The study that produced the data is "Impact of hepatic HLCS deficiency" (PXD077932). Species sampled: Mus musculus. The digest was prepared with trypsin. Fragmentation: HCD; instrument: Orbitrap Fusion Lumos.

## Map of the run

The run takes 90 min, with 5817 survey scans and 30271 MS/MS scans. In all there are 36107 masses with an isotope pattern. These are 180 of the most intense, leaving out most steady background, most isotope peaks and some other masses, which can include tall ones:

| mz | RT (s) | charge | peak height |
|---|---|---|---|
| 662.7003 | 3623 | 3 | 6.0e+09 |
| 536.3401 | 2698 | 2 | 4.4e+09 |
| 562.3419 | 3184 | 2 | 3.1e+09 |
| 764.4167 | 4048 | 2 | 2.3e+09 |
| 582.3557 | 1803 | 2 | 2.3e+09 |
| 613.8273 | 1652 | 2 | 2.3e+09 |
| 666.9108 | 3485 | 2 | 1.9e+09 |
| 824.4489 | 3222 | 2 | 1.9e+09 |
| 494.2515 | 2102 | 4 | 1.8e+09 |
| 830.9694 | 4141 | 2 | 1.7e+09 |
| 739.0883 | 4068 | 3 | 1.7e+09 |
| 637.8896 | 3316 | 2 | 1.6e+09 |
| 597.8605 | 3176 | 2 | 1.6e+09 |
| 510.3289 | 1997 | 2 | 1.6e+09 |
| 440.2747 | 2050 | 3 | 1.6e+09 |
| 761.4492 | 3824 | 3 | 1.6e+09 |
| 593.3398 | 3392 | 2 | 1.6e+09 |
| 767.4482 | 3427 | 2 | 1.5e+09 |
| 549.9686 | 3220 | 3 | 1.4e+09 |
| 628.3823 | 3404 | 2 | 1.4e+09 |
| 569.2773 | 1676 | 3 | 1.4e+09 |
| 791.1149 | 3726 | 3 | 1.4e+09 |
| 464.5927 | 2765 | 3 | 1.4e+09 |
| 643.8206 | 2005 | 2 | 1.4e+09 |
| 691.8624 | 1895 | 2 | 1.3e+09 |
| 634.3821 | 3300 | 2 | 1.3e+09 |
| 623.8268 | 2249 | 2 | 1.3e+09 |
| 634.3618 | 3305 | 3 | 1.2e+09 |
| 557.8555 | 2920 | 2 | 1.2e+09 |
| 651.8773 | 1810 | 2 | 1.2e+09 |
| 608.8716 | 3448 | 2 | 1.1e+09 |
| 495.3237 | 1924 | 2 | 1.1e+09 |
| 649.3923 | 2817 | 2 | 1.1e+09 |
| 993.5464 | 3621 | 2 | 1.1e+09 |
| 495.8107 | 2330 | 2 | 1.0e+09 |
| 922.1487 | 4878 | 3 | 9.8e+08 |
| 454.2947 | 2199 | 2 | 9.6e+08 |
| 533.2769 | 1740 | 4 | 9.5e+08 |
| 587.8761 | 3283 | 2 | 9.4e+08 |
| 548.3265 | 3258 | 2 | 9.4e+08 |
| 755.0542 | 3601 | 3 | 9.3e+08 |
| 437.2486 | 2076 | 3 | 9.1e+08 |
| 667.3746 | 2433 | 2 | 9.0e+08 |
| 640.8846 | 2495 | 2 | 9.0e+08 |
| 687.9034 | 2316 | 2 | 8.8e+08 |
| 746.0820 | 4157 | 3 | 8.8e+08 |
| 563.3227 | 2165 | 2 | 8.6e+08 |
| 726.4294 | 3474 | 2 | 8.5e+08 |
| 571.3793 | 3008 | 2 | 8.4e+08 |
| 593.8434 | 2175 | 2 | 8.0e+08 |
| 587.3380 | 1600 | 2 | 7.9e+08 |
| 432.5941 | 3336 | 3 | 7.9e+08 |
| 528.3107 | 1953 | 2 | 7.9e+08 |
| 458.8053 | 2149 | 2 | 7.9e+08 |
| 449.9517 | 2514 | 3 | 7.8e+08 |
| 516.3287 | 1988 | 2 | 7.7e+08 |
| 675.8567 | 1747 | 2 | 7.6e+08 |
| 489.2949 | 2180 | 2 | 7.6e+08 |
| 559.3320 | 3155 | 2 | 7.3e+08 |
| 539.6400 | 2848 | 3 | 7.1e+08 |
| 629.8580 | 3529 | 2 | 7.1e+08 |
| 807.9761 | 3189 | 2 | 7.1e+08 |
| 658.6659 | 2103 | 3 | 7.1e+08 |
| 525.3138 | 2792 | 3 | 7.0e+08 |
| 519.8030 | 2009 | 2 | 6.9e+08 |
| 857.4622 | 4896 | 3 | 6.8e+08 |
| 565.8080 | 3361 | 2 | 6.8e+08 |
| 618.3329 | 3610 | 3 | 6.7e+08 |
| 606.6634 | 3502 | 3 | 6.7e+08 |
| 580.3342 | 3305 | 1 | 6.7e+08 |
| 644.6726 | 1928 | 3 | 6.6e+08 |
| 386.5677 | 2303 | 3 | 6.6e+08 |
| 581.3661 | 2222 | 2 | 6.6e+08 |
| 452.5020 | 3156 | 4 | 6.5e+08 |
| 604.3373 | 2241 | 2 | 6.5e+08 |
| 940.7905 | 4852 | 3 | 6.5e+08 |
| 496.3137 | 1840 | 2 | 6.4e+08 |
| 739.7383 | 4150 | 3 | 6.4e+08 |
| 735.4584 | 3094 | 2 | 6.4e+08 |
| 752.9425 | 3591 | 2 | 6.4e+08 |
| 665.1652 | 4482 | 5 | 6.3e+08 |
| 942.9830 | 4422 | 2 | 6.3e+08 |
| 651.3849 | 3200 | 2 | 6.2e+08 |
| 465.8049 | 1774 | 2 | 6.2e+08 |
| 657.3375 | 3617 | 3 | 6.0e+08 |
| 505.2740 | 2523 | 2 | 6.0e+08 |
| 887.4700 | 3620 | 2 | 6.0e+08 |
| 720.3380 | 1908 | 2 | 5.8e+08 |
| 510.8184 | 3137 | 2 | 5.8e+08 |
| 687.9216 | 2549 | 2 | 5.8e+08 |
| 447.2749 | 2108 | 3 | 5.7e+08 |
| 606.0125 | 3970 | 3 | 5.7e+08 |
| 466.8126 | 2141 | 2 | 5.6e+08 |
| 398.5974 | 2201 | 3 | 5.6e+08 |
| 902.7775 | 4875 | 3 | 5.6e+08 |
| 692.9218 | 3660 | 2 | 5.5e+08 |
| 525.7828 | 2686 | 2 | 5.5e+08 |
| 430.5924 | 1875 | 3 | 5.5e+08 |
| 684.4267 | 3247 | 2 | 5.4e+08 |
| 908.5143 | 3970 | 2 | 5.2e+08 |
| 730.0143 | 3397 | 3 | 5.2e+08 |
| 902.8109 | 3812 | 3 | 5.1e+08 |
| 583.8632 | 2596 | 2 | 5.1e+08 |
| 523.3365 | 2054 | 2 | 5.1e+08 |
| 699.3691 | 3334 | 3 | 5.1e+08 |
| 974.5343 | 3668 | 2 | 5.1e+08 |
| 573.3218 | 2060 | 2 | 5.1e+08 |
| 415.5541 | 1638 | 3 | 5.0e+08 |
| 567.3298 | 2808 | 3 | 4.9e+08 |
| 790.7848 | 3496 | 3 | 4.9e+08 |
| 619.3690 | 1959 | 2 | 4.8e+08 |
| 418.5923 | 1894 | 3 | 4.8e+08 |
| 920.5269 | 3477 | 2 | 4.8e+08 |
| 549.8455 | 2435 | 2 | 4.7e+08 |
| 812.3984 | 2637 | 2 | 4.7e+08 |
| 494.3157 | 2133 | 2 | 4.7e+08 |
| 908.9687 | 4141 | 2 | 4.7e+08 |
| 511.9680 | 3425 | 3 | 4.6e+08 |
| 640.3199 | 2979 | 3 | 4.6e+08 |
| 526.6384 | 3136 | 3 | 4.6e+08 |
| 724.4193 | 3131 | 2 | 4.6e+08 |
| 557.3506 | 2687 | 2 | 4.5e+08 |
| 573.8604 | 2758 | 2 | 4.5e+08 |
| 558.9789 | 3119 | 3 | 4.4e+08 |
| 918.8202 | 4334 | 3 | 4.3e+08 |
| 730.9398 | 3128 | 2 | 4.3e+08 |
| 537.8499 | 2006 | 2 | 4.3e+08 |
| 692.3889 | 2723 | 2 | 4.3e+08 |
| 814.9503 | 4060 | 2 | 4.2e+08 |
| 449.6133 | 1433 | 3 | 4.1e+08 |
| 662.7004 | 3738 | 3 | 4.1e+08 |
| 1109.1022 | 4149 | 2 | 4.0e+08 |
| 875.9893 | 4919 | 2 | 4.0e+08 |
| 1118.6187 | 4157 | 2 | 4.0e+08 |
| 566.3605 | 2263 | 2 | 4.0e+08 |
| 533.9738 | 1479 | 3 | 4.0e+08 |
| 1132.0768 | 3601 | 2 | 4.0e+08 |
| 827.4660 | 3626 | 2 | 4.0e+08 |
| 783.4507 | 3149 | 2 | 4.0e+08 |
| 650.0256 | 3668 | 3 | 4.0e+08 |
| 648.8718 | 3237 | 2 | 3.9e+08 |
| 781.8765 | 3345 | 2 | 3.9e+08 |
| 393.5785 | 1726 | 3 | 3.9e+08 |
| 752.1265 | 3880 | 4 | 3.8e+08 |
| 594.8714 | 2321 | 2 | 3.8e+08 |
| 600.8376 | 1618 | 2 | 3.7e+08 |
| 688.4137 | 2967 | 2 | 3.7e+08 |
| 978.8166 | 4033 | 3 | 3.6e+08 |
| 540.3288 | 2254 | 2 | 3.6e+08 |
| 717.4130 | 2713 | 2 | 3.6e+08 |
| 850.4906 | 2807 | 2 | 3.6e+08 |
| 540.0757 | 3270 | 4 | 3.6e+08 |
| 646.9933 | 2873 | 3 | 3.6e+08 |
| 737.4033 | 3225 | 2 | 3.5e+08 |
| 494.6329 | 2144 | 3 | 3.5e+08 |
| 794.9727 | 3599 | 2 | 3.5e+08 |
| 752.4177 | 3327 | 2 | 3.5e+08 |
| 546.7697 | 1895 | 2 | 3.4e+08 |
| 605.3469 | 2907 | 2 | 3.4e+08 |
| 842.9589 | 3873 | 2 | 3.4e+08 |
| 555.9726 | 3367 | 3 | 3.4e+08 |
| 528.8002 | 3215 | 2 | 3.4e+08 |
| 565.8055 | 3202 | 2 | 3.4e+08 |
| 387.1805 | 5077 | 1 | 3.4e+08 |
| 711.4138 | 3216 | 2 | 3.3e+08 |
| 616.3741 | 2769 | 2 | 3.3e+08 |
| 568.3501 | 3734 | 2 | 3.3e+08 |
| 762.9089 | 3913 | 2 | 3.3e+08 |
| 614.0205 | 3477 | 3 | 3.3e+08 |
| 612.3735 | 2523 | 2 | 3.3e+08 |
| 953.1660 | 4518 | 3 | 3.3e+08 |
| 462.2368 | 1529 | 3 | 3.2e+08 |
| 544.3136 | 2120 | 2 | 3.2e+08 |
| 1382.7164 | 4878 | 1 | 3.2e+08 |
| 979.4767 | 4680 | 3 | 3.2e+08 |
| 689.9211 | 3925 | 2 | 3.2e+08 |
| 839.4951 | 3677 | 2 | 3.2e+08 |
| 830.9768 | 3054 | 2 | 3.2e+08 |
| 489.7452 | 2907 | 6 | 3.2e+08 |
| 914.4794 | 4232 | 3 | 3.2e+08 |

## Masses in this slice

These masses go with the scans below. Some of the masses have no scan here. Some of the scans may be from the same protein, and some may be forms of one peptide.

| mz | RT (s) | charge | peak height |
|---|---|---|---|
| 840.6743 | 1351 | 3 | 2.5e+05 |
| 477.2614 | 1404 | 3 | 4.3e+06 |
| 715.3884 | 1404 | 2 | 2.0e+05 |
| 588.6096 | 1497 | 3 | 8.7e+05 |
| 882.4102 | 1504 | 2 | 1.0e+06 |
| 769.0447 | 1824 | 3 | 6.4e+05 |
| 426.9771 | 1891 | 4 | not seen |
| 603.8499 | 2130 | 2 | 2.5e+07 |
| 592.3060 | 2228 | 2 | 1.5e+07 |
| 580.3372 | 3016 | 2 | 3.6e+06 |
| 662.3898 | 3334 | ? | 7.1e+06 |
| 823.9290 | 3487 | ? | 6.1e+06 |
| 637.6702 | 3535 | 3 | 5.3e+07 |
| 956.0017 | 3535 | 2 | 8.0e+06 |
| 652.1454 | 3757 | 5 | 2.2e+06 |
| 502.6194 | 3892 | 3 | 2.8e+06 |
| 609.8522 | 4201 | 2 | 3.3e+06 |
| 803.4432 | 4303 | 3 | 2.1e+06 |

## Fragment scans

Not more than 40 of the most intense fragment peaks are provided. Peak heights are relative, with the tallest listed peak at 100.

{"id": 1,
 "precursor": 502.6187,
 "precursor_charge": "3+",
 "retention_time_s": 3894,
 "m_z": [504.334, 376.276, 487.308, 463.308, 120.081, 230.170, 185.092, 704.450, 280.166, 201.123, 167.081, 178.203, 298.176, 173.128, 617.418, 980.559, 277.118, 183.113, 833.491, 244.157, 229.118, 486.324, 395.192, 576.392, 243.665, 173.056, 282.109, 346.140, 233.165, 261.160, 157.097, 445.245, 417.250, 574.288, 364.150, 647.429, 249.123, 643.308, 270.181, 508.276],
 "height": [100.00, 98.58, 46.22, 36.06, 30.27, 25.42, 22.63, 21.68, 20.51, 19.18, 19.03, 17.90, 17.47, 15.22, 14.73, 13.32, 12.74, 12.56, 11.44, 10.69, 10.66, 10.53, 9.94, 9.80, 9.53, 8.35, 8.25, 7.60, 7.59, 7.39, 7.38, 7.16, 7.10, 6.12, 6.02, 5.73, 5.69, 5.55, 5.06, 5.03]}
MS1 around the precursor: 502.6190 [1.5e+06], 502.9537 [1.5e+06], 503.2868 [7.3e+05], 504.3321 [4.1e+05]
Putative peptide: LDPSIFESLQK[TMT6plex]
Est. probability: 99%
What each peak is: {"120.081": "imm. F", "157.097": "internal PS-CO", "167.081": "internal PS-H2O", "185.092": "internal PS", "201.123": "a2", "229.118": "b2", "230.170": "whole tag", "233.165": "internal IF-CO", "244.157": "y2-NH3^2", "249.123": "internal FE-CO", "261.160": "internal IF", "277.118": "internal FE", "298.176": "a3", "346.140": "internal FES-H2O", "364.150": "internal FES", "376.276": "y1", "395.192": "b4-H2O", "417.250": "y5^2", "445.245": "internal PSIF", "486.324": "y2-H2O", "487.308": "y2-NH3", "504.334": "y2", "508.276": "b5-H2O", "574.288": "internal PSIFE", "617.418": "y3", "704.450": "y4", "833.491": "y5", "980.559": "y6"}

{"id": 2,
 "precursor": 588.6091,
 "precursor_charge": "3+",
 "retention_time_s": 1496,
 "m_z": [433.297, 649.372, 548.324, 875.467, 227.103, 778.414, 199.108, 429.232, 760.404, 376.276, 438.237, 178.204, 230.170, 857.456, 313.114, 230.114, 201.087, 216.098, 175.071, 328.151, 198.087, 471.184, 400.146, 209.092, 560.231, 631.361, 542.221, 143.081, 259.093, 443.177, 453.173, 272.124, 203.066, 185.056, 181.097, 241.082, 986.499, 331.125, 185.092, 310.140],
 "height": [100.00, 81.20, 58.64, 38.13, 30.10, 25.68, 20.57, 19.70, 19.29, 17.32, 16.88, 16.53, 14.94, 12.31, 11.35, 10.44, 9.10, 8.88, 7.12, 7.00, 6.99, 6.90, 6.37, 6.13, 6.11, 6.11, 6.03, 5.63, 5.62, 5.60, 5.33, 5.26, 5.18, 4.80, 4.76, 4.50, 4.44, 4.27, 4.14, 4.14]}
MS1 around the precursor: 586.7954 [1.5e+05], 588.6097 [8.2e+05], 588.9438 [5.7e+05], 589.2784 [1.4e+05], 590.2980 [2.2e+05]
Putative peptide: DSQSAAAEEPETDGK[TMT6plex]
Est. probability: 99%
What each peak is: {"143.081": "internal AA", "175.071": "a2", "185.056": "b2-H2O", "198.087": "internal SQ-H2O", "199.108": "internal EP-CO", "201.087": "internal AE", "203.066": "b2", "209.092": "internal EP-H2O", "216.098": "internal SQ", "227.103": "internal EP", "230.114": "internal SAA", "230.170": "whole tag", "241.082": "internal EE-H2O", "259.093": "internal EE", "272.124": "internal AAE", "310.140": "internal PET-H2O", "313.114": "b3-H2O", "328.151": "internal PET", "331.125": "b3", "376.276": "y1", "400.146": "b4-H2O", "429.232": "y6-H2O^2", "433.297": "y2", "438.237": "y6^2", "443.177": "internal PETD", "471.184": "b5-H2O", "542.221": "b6-H2O", "548.324": "y3", "560.231": "b6", "631.361": "y4-H2O", "649.372": "y4", "760.404": "y5-H2O", "778.414": "y5", "857.456": "y6-H2O", "875.467": "y6", "986.499": "y7-H2O"}

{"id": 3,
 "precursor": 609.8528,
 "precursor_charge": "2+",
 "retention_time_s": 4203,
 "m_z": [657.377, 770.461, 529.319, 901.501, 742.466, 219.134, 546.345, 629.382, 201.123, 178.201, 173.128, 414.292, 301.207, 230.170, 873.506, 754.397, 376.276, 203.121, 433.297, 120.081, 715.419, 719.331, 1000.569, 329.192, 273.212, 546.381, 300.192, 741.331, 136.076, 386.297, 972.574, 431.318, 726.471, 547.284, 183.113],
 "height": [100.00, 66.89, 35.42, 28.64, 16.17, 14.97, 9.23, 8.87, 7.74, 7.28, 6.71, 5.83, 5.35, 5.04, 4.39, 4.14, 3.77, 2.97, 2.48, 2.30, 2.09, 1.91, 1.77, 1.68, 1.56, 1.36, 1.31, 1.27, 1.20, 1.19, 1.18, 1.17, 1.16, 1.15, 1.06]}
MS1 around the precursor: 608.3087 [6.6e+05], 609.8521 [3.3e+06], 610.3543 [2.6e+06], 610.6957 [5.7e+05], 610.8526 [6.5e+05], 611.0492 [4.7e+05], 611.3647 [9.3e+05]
Putative peptide: [TMT6plex]-ALDQIMVTV
Est. probability: 99%
What each peak is: {"201.123": "y2-H2O", "219.134": "y2", "230.170": "whole tag", "273.212": "a1", "300.192": "y3-H2O", "301.207": "b1", "386.297": "a2", "414.292": "b2", "529.319": "b3", "629.382": "a4", "657.377": "b4", "742.466": "a5", "770.461": "b5", "873.506": "a6", "901.501": "b6", "972.574": "a7", "1000.569": "b7"}

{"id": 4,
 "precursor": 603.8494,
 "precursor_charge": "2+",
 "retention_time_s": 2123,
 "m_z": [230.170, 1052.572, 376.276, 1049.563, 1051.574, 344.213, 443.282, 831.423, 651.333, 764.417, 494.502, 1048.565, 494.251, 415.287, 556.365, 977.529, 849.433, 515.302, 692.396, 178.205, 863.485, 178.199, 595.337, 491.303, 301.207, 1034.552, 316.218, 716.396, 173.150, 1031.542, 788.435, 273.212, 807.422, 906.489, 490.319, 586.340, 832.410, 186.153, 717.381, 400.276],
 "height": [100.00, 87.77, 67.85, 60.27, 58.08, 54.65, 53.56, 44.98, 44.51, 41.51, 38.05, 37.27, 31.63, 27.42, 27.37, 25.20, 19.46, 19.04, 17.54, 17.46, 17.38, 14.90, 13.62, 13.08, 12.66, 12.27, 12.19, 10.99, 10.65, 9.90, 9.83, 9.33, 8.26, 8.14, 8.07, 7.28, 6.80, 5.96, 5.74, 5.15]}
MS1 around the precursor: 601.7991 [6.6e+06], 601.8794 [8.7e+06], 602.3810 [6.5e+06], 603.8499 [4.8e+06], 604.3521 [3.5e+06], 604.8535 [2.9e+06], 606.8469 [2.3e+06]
Putative peptide: [TMT6plex]-AVDAMNK[TMT6plex]
Est. probability: 90%
What each peak is: {"230.170": "whole tag", "273.212": "a1", "301.207": "b1", "376.276": "y1", "400.276": "b2", "490.319": "y2", "515.302": "b3", "586.340": "b4", "595.337": "precursor-NH3^2", "692.396": "y4", "717.381": "b5", "807.422": "y5", "831.423": "b6", "906.489": "y6"}

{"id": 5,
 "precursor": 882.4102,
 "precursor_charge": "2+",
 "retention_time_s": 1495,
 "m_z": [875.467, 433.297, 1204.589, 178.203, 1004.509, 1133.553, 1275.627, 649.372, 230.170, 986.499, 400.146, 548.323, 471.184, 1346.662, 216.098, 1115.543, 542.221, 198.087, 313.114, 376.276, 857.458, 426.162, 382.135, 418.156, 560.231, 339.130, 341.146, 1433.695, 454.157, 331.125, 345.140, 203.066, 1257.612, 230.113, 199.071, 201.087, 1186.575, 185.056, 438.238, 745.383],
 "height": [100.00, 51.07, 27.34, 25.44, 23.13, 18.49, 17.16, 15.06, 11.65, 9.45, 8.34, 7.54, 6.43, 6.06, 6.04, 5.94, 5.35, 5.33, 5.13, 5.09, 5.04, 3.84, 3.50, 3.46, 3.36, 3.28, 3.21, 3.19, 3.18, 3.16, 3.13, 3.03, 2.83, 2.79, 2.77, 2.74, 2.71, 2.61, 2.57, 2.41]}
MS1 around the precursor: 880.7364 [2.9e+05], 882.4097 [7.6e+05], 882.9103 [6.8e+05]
The same neutral mass as scan 2, at another charge and at about the same time. Shared peaks include scan 2's b2, b3, b6, y1, y2, y3, y4 and y6.
Putative peptide: DSQSAAAEEPETDGK[TMT6plex]
Est. probability: 99%
What each peak is: {"185.056": "b2-H2O", "198.087": "internal SQ-H2O", "201.087": "internal AE", "203.066": "b2", "216.098": "internal SQ", "230.113": "internal SAA", "230.170": "whole tag", "313.114": "b3-H2O", "331.125": "b3", "376.276": "y1", "400.146": "b4-H2O", "418.156": "b4", "433.297": "y2", "471.184": "b5-H2O", "542.221": "b6-H2O", "548.323": "y3", "560.231": "b6", "649.372": "y4", "857.458": "y6-H2O", "875.467": "y6", "986.499": "y7-H2O", "1004.509": "y7", "1115.543": "y8-H2O", "1133.553": "y8", "1186.575": "y9-H2O", "1204.589": "y9", "1257.612": "y10-H2O", "1275.627": "y10", "1346.662": "y11", "1433.695": "y12"}

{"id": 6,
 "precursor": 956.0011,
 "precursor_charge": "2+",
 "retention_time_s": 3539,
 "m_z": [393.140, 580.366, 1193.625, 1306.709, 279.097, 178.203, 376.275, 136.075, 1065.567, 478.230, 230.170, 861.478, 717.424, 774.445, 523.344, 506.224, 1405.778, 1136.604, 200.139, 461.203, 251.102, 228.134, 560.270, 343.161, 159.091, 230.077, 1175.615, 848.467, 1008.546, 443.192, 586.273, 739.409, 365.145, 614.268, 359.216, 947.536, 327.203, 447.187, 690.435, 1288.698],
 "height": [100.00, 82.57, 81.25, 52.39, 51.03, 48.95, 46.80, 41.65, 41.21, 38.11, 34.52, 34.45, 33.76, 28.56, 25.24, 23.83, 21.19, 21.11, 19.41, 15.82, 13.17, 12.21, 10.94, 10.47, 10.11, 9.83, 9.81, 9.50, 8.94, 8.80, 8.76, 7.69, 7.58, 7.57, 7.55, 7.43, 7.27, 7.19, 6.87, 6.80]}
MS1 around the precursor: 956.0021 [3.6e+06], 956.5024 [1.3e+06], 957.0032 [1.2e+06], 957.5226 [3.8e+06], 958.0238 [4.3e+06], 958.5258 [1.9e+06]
Putative peptide: YDNIVIGAGFSGHGFK[TMT6plex]
Est. probability: 99%
What each peak is: {"136.075": "imm. Y", "200.139": "internal NI-CO", "228.134": "internal NI", "230.077": "internal DN", "230.170": "whole tag", "251.102": "a2", "279.097": "b2", "327.203": "internal NIV", "343.161": "internal DNI", "365.145": "a3", "376.275": "y1", "393.140": "b3", "478.230": "a4", "506.224": "b4", "523.344": "y2", "580.366": "y3", "717.424": "y4", "774.445": "y5", "861.478": "y6", "1008.546": "y7", "1065.567": "y8", "1136.604": "y9", "1175.615": "y10-H2O", "1193.625": "y10", "1288.698": "y11-H2O", "1306.709": "y11", "1405.778": "y12"}

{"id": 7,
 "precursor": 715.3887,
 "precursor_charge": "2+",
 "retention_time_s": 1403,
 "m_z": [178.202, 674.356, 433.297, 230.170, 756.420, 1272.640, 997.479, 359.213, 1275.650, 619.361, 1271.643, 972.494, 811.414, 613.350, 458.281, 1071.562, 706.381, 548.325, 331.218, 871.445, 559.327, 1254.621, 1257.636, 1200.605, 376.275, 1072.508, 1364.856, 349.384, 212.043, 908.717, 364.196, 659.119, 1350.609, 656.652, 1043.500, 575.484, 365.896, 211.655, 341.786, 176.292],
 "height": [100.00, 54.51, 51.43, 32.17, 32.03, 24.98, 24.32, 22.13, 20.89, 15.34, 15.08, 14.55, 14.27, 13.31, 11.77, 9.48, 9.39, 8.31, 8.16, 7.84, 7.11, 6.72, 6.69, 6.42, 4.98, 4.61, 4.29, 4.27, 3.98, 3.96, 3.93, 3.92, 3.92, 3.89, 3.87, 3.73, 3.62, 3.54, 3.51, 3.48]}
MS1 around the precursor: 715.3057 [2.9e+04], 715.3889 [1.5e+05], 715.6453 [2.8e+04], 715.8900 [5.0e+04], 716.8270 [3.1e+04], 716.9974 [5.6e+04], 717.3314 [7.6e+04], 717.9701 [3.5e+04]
Putative peptide: [TMT6plex]-EVTDHADGK[TMT6plex]
Est. probability: 99%
What each peak is: {"230.170": "whole tag", "331.218": "a1", "359.213": "b1", "376.275": "y1", "433.297": "y2", "458.281": "b2", "548.325": "y3", "559.327": "b3", "619.361": "y4", "674.356": "b4", "706.381": "precursor-H2O^2", "756.420": "y5", "811.414": "b5", "871.445": "y6", "972.494": "y7", "997.479": "b7", "1071.562": "y8"}

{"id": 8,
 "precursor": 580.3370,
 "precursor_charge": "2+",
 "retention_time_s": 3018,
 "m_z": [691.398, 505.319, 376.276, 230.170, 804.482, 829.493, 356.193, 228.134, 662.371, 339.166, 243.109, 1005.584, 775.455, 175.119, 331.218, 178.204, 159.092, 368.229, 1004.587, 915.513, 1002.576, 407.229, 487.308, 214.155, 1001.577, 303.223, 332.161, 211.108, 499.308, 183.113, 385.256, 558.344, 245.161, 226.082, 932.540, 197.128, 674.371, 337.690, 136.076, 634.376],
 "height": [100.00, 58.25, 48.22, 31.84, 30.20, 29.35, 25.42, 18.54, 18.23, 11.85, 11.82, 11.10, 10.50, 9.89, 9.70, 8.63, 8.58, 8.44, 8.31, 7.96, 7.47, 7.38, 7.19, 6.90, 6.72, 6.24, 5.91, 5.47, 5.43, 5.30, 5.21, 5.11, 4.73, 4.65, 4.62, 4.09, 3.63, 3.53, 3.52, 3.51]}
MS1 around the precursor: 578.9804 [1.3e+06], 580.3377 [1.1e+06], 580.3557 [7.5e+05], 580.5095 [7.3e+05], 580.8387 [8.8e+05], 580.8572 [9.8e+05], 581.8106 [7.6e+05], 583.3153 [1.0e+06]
Putative peptide: LNQLWEK[TMT6plex]
Est. probability: 99%
What each peak is: {"159.092": "imm. W", "211.108": "b2-NH3", "228.134": "b2", "230.170": "whole tag", "243.109": "internal NQ", "339.166": "b3-NH3", "356.193": "b3", "376.276": "y1", "487.308": "y2-H2O", "505.319": "y2", "674.371": "y3-NH3", "691.398": "y3", "804.482": "y4", "915.513": "y5-NH3", "932.540": "y5"}

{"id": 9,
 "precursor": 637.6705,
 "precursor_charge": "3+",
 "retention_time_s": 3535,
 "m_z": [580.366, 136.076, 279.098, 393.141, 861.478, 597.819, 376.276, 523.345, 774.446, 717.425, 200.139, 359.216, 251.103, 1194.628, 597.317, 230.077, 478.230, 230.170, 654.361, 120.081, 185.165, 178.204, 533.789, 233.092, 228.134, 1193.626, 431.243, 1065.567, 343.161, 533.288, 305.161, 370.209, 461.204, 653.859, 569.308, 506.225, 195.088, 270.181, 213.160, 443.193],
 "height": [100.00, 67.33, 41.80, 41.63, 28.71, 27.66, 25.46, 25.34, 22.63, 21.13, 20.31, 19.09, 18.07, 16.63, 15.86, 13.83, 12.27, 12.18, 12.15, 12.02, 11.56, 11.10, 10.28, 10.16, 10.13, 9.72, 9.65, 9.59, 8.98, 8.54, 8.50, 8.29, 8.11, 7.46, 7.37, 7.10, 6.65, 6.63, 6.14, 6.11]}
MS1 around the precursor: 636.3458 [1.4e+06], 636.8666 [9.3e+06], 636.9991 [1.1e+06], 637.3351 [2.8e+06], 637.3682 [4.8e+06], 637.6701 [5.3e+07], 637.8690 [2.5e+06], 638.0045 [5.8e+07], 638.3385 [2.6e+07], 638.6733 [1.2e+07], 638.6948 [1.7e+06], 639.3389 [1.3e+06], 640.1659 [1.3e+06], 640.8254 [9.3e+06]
The same neutral mass as scan 6, at another charge and at about the same time. The peaks in common include that scan's y1, y2, y3, y4, y5, y6, y8 and y10.
Putative peptide: YDNIVIGAGFSGHGFK[TMT6plex]
Est. probability: 99%
What each peak is: {"120.081": "imm. F", "136.076": "imm. Y", "185.165": "internal IV-CO", "195.088": "internal GH", "200.139": "internal NI-CO", "213.160": "internal IV", "228.134": "internal NI", "230.077": "internal DN", "230.170": "whole tag", "251.103": "a2", "270.181": "internal VIG", "279.098": "b2", "343.161": "internal DNI", "359.216": "y4^2", "376.276": "y1", "393.141": "b3", "431.243": "y6^2", "478.230": "a4", "506.225": "b4", "523.345": "y2", "533.288": "y8^2", "533.789": "y8^2 iso1", "580.366": "y3", "597.317": "y10^2", "653.859": "y11^2", "717.425": "y4", "774.446": "y5", "861.478": "y6", "1065.567": "y8", "1193.626": "y10"}

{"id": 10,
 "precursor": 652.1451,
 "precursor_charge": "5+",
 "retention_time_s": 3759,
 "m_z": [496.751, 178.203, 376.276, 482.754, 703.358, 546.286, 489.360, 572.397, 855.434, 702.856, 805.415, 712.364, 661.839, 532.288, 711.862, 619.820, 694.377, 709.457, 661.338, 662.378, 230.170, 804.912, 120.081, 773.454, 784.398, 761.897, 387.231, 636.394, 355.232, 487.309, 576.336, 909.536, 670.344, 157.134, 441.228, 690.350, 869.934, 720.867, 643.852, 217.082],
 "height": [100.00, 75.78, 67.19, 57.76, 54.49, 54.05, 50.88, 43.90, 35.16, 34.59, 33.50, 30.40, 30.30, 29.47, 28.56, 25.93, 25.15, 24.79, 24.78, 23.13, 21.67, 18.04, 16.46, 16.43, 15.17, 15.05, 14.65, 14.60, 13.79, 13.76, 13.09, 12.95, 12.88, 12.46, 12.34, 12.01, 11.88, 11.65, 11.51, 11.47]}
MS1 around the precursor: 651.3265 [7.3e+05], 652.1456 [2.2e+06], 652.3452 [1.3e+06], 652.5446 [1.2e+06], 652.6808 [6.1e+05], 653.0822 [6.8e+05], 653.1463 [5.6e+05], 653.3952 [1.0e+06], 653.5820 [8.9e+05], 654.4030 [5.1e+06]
Putative peptide: [TMT6plex]-ASVHC[Carbamidomethyl]AHVFTTVSEITAIEAEHM[Oxidation]LK[TMT6plex] via the M+1 peak
Est. probability: 99%
What each peak is: {"120.081": "imm. F", "217.082": "internal SE", "230.170": "whole tag", "355.232": "y4-CH4SO^2", "376.276": "y1", "387.231": "y4^2", "487.309": "b3", "489.360": "y2", "496.751": "b7^2", "546.286": "b8^2", "572.397": "y3-CH4SO", "619.820": "b9^2", "636.394": "y3", "643.852": "y9^2", "661.338": "b10-H2O^2", "661.839": "b10-H2O^2 iso1", "662.378": "y10-CH4SO^2", "670.344": "b10^2", "694.377": "y10^2", "709.457": "y4-CH4SO", "711.862": "b11-H2O^2", "712.364": "b11-H2O^2 iso1", "720.867": "b11^2", "773.454": "y4", "784.398": "b5", "804.912": "b13-H2O^2", "805.415": "b13-H2O^2 iso1", "855.434": "b6", "909.536": "y6-CH4SO"}

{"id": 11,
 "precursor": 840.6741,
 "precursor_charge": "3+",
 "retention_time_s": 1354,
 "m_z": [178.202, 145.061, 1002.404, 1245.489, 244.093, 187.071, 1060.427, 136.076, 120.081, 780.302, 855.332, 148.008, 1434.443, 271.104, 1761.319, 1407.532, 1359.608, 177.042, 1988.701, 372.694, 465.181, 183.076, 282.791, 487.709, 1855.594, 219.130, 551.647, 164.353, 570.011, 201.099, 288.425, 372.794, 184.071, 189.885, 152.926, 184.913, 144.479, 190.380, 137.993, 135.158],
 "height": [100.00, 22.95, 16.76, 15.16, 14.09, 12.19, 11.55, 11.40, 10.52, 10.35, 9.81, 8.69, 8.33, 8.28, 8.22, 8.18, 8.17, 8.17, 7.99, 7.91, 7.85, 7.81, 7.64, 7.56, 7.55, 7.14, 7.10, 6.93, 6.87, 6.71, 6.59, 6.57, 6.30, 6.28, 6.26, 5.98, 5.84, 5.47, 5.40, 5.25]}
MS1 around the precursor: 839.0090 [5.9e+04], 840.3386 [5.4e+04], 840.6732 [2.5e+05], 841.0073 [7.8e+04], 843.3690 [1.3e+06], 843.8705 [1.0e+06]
Putative peptide: not identified

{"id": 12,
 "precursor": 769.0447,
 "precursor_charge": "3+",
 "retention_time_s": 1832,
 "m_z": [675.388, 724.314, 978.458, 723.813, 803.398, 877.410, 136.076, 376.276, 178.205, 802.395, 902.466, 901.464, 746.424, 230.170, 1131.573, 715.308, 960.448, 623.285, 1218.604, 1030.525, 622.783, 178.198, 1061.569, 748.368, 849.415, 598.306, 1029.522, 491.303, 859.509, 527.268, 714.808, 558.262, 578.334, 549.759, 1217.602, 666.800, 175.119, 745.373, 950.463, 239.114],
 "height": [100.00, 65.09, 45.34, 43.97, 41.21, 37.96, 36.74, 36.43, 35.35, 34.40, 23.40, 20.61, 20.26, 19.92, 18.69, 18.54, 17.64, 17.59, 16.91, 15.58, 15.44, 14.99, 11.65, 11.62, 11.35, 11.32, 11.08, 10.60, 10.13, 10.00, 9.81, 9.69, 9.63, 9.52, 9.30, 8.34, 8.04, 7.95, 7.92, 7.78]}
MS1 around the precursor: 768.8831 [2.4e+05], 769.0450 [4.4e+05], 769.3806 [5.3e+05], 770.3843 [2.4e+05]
Putative peptide: [TMT6plex]-GSETGSETHESDLAPSDK[TMT6plex]
Est. probability: 99%
What each peak is: {"230.170": "whole tag", "239.114": "internal TH", "376.276": "y1", "491.303": "y2", "558.262": "b9^2", "578.334": "y3", "622.783": "b10^2", "623.285": "b10^2 iso1", "675.388": "y4", "714.808": "b12-H2O^2", "723.813": "b12^2", "724.314": "b12^2 iso1", "746.424": "y5", "748.368": "b6", "849.415": "a7", "859.509": "y6", "877.410": "b7", "950.463": "a8", "960.448": "b8-H2O", "978.458": "b8", "1061.569": "y8"}

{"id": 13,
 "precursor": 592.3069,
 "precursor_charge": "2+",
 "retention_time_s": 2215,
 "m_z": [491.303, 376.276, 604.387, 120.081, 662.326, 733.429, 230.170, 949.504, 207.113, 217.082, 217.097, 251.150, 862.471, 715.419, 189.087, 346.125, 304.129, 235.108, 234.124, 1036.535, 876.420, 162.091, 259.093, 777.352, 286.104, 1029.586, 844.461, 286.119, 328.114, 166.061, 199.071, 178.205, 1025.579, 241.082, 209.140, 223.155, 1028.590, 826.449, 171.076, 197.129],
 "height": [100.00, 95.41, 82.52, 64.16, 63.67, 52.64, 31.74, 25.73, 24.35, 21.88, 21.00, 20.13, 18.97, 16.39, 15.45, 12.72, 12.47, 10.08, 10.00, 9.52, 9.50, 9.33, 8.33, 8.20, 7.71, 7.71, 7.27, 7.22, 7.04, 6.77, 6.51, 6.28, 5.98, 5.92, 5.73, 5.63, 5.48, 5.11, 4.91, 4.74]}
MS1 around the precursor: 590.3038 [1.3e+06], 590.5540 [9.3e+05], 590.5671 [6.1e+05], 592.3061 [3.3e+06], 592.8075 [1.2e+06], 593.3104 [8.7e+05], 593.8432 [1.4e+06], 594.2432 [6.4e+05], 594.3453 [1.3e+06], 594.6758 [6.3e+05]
Putative peptide: FSSEELDK[TMT6plex]
Est. probability: 99%
What each peak is: {"120.081": "imm. F", "189.087": "internal SE-CO", "199.071": "internal SE-H2O", "207.113": "a2", "217.082": "internal SE", "217.097": "b2-H2O", "230.170": "whole tag", "235.108": "b2", "241.082": "internal EE-H2O", "259.093": "internal EE", "304.129": "b3-H2O", "328.114": "internal SEE-H2O", "346.125": "internal SEE", "376.276": "y1", "491.303": "y2", "604.387": "y3", "715.419": "y4-H2O", "733.429": "y4", "844.461": "y5-H2O", "862.471": "y5", "949.504": "y6", "1036.535": "y7"}

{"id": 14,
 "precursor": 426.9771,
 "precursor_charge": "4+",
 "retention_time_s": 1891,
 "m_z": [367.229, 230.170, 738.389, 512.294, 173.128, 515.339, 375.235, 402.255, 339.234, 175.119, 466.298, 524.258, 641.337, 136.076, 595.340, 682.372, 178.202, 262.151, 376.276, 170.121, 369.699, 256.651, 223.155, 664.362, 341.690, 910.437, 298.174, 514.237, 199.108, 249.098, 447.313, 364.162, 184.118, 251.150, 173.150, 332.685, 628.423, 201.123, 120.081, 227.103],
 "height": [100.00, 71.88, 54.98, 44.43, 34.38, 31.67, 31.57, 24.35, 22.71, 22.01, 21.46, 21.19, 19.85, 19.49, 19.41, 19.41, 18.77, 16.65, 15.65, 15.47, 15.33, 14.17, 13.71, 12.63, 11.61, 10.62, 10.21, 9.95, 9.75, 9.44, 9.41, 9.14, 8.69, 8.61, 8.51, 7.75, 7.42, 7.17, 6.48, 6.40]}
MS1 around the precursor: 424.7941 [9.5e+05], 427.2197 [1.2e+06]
Putative peptide: [TMT6plex]-HVESIGDPEHISR
Est. probability: 99%
What each peak is: {"173.128": "internal SI-CO", "175.119": "y1", "184.118": "b1^2", "199.108": "internal PE-CO", "201.123": "internal SI", "223.155": "internal HI-CO", "227.103": "internal PE", "230.170": "whole tag", "251.150": "internal HI", "256.651": "y4^2", "262.151": "y2", "298.174": "b3^2", "332.685": "b4-H2O^2", "339.234": "a1", "341.690": "b4^2", "364.162": "internal PEH", "367.229": "b1", "369.699": "y6^2", "375.235": "y3", "466.298": "b2", "512.294": "y4", "595.340": "b3", "641.337": "y5", "664.362": "b4-H2O", "682.372": "b4", "738.389": "y6", "910.437": "y8"}

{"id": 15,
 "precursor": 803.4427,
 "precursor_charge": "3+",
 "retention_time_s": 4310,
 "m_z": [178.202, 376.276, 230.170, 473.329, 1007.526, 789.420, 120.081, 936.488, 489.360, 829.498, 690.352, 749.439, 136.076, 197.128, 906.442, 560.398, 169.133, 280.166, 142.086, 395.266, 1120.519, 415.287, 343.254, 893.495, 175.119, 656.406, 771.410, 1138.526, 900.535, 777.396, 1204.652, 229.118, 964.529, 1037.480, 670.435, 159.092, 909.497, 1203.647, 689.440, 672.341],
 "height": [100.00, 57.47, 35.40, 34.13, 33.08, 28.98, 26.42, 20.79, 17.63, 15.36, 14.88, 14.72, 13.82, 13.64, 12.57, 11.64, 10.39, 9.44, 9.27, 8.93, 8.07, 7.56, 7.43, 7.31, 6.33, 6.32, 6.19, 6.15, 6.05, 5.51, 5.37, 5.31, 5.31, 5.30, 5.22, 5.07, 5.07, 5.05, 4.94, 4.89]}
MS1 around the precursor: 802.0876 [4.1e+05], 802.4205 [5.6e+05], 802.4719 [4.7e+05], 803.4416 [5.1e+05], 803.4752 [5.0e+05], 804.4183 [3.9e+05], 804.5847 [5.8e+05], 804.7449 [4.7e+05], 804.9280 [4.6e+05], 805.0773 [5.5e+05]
Putative peptide: [TMT6plex]-ETETVFAPVIQAGM[Oxidation]EALK[TMT6plex]
Est. probability: 99%
What each peak is: {"120.081": "imm. F", "169.133": "internal PV-CO", "197.128": "internal PV", "230.170": "whole tag", "376.276": "y1", "489.360": "y2", "560.398": "y3", "672.341": "b4-H2O", "689.440": "y4", "690.352": "b4", "771.410": "b5-H2O", "789.420": "b5", "829.498": "y6-CH4SO", "893.495": "y6", "900.535": "y7-CH4SO", "936.488": "b6", "964.529": "y7", "1007.526": "b7", "1203.647": "b9", "1204.652": "b9 iso1"}

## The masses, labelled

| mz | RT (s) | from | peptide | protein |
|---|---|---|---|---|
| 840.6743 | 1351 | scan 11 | unlabelled | - |
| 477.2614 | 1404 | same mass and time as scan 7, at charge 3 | [TMT6plex]-EVTDHADGK[TMT6plex] | Gys2 |
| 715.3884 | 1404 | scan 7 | [TMT6plex]-EVTDHADGK[TMT6plex] | Gys2 |
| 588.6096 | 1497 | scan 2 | DSQSAAAEEPETDGK[TMT6plex] | Prrc2a |
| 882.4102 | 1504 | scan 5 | DSQSAAAEEPETDGK[TMT6plex] | Prrc2a |
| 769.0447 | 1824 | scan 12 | [TMT6plex]-GSETGSETHESDLAPSDK[TMT6plex] | Prrc2a |
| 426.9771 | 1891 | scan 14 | [TMT6plex]-HVESIGDPEHISR | Lrpap1 |
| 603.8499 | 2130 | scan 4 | [TMT6plex]-AVDAMNK[TMT6plex] | Gys2 |
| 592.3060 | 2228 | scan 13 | FSSEELDK[TMT6plex] | Lrpap1 |
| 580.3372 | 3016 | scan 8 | LNQLWEK[TMT6plex] | Lrpap1 |
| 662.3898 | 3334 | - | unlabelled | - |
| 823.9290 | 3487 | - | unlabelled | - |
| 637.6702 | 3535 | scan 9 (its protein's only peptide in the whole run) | YDNIVIGAGFSGHGFK[TMT6plex] | Pipox (rests on one peptide) |
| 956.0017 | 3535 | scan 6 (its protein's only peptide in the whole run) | YDNIVIGAGFSGHGFK[TMT6plex] | Pipox (rests on one peptide) |
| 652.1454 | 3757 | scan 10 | [TMT6plex]-ASVHC[Carbamidomethyl]AHVFTTVSEITAIEAEHM[Oxidation]LK[TMT6plex] via the M+1 peak | Gys2 |
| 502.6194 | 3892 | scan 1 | LDPSIFESLQK[TMT6plex] | Ruvbl1 |
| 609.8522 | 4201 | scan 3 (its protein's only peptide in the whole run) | [TMT6plex]-ALDQIMVTV | Iyd (rests on one peptide) |
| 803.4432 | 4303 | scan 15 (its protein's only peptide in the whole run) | [TMT6plex]-ETETVFAPVIQAGM[Oxidation]EALK[TMT6plex] | Sec24c (rests on one peptide) |

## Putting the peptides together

- Scans 2, 5 and 12: 2 peptides of Protein PRRC2A (Prrc2a, Q7TSC1). These scans cover residues 360-374 and 1103-1120 of its 2158 residues.
- Scans 4, 7 and 10: 3 peptides of Glycogen [starch] synthase, liver (Gys2, Q8VCB3). These scans cover residues 91-97, 165-173 and 247-271 of its 704 residues.
- Scans 8, 13 and 14: 3 peptides of Alpha-2-macroglobulin receptor-associated protein (Lrpap1, P55302). These scans cover residues 62-68, 167-174 and 310-322 of its 360 residues.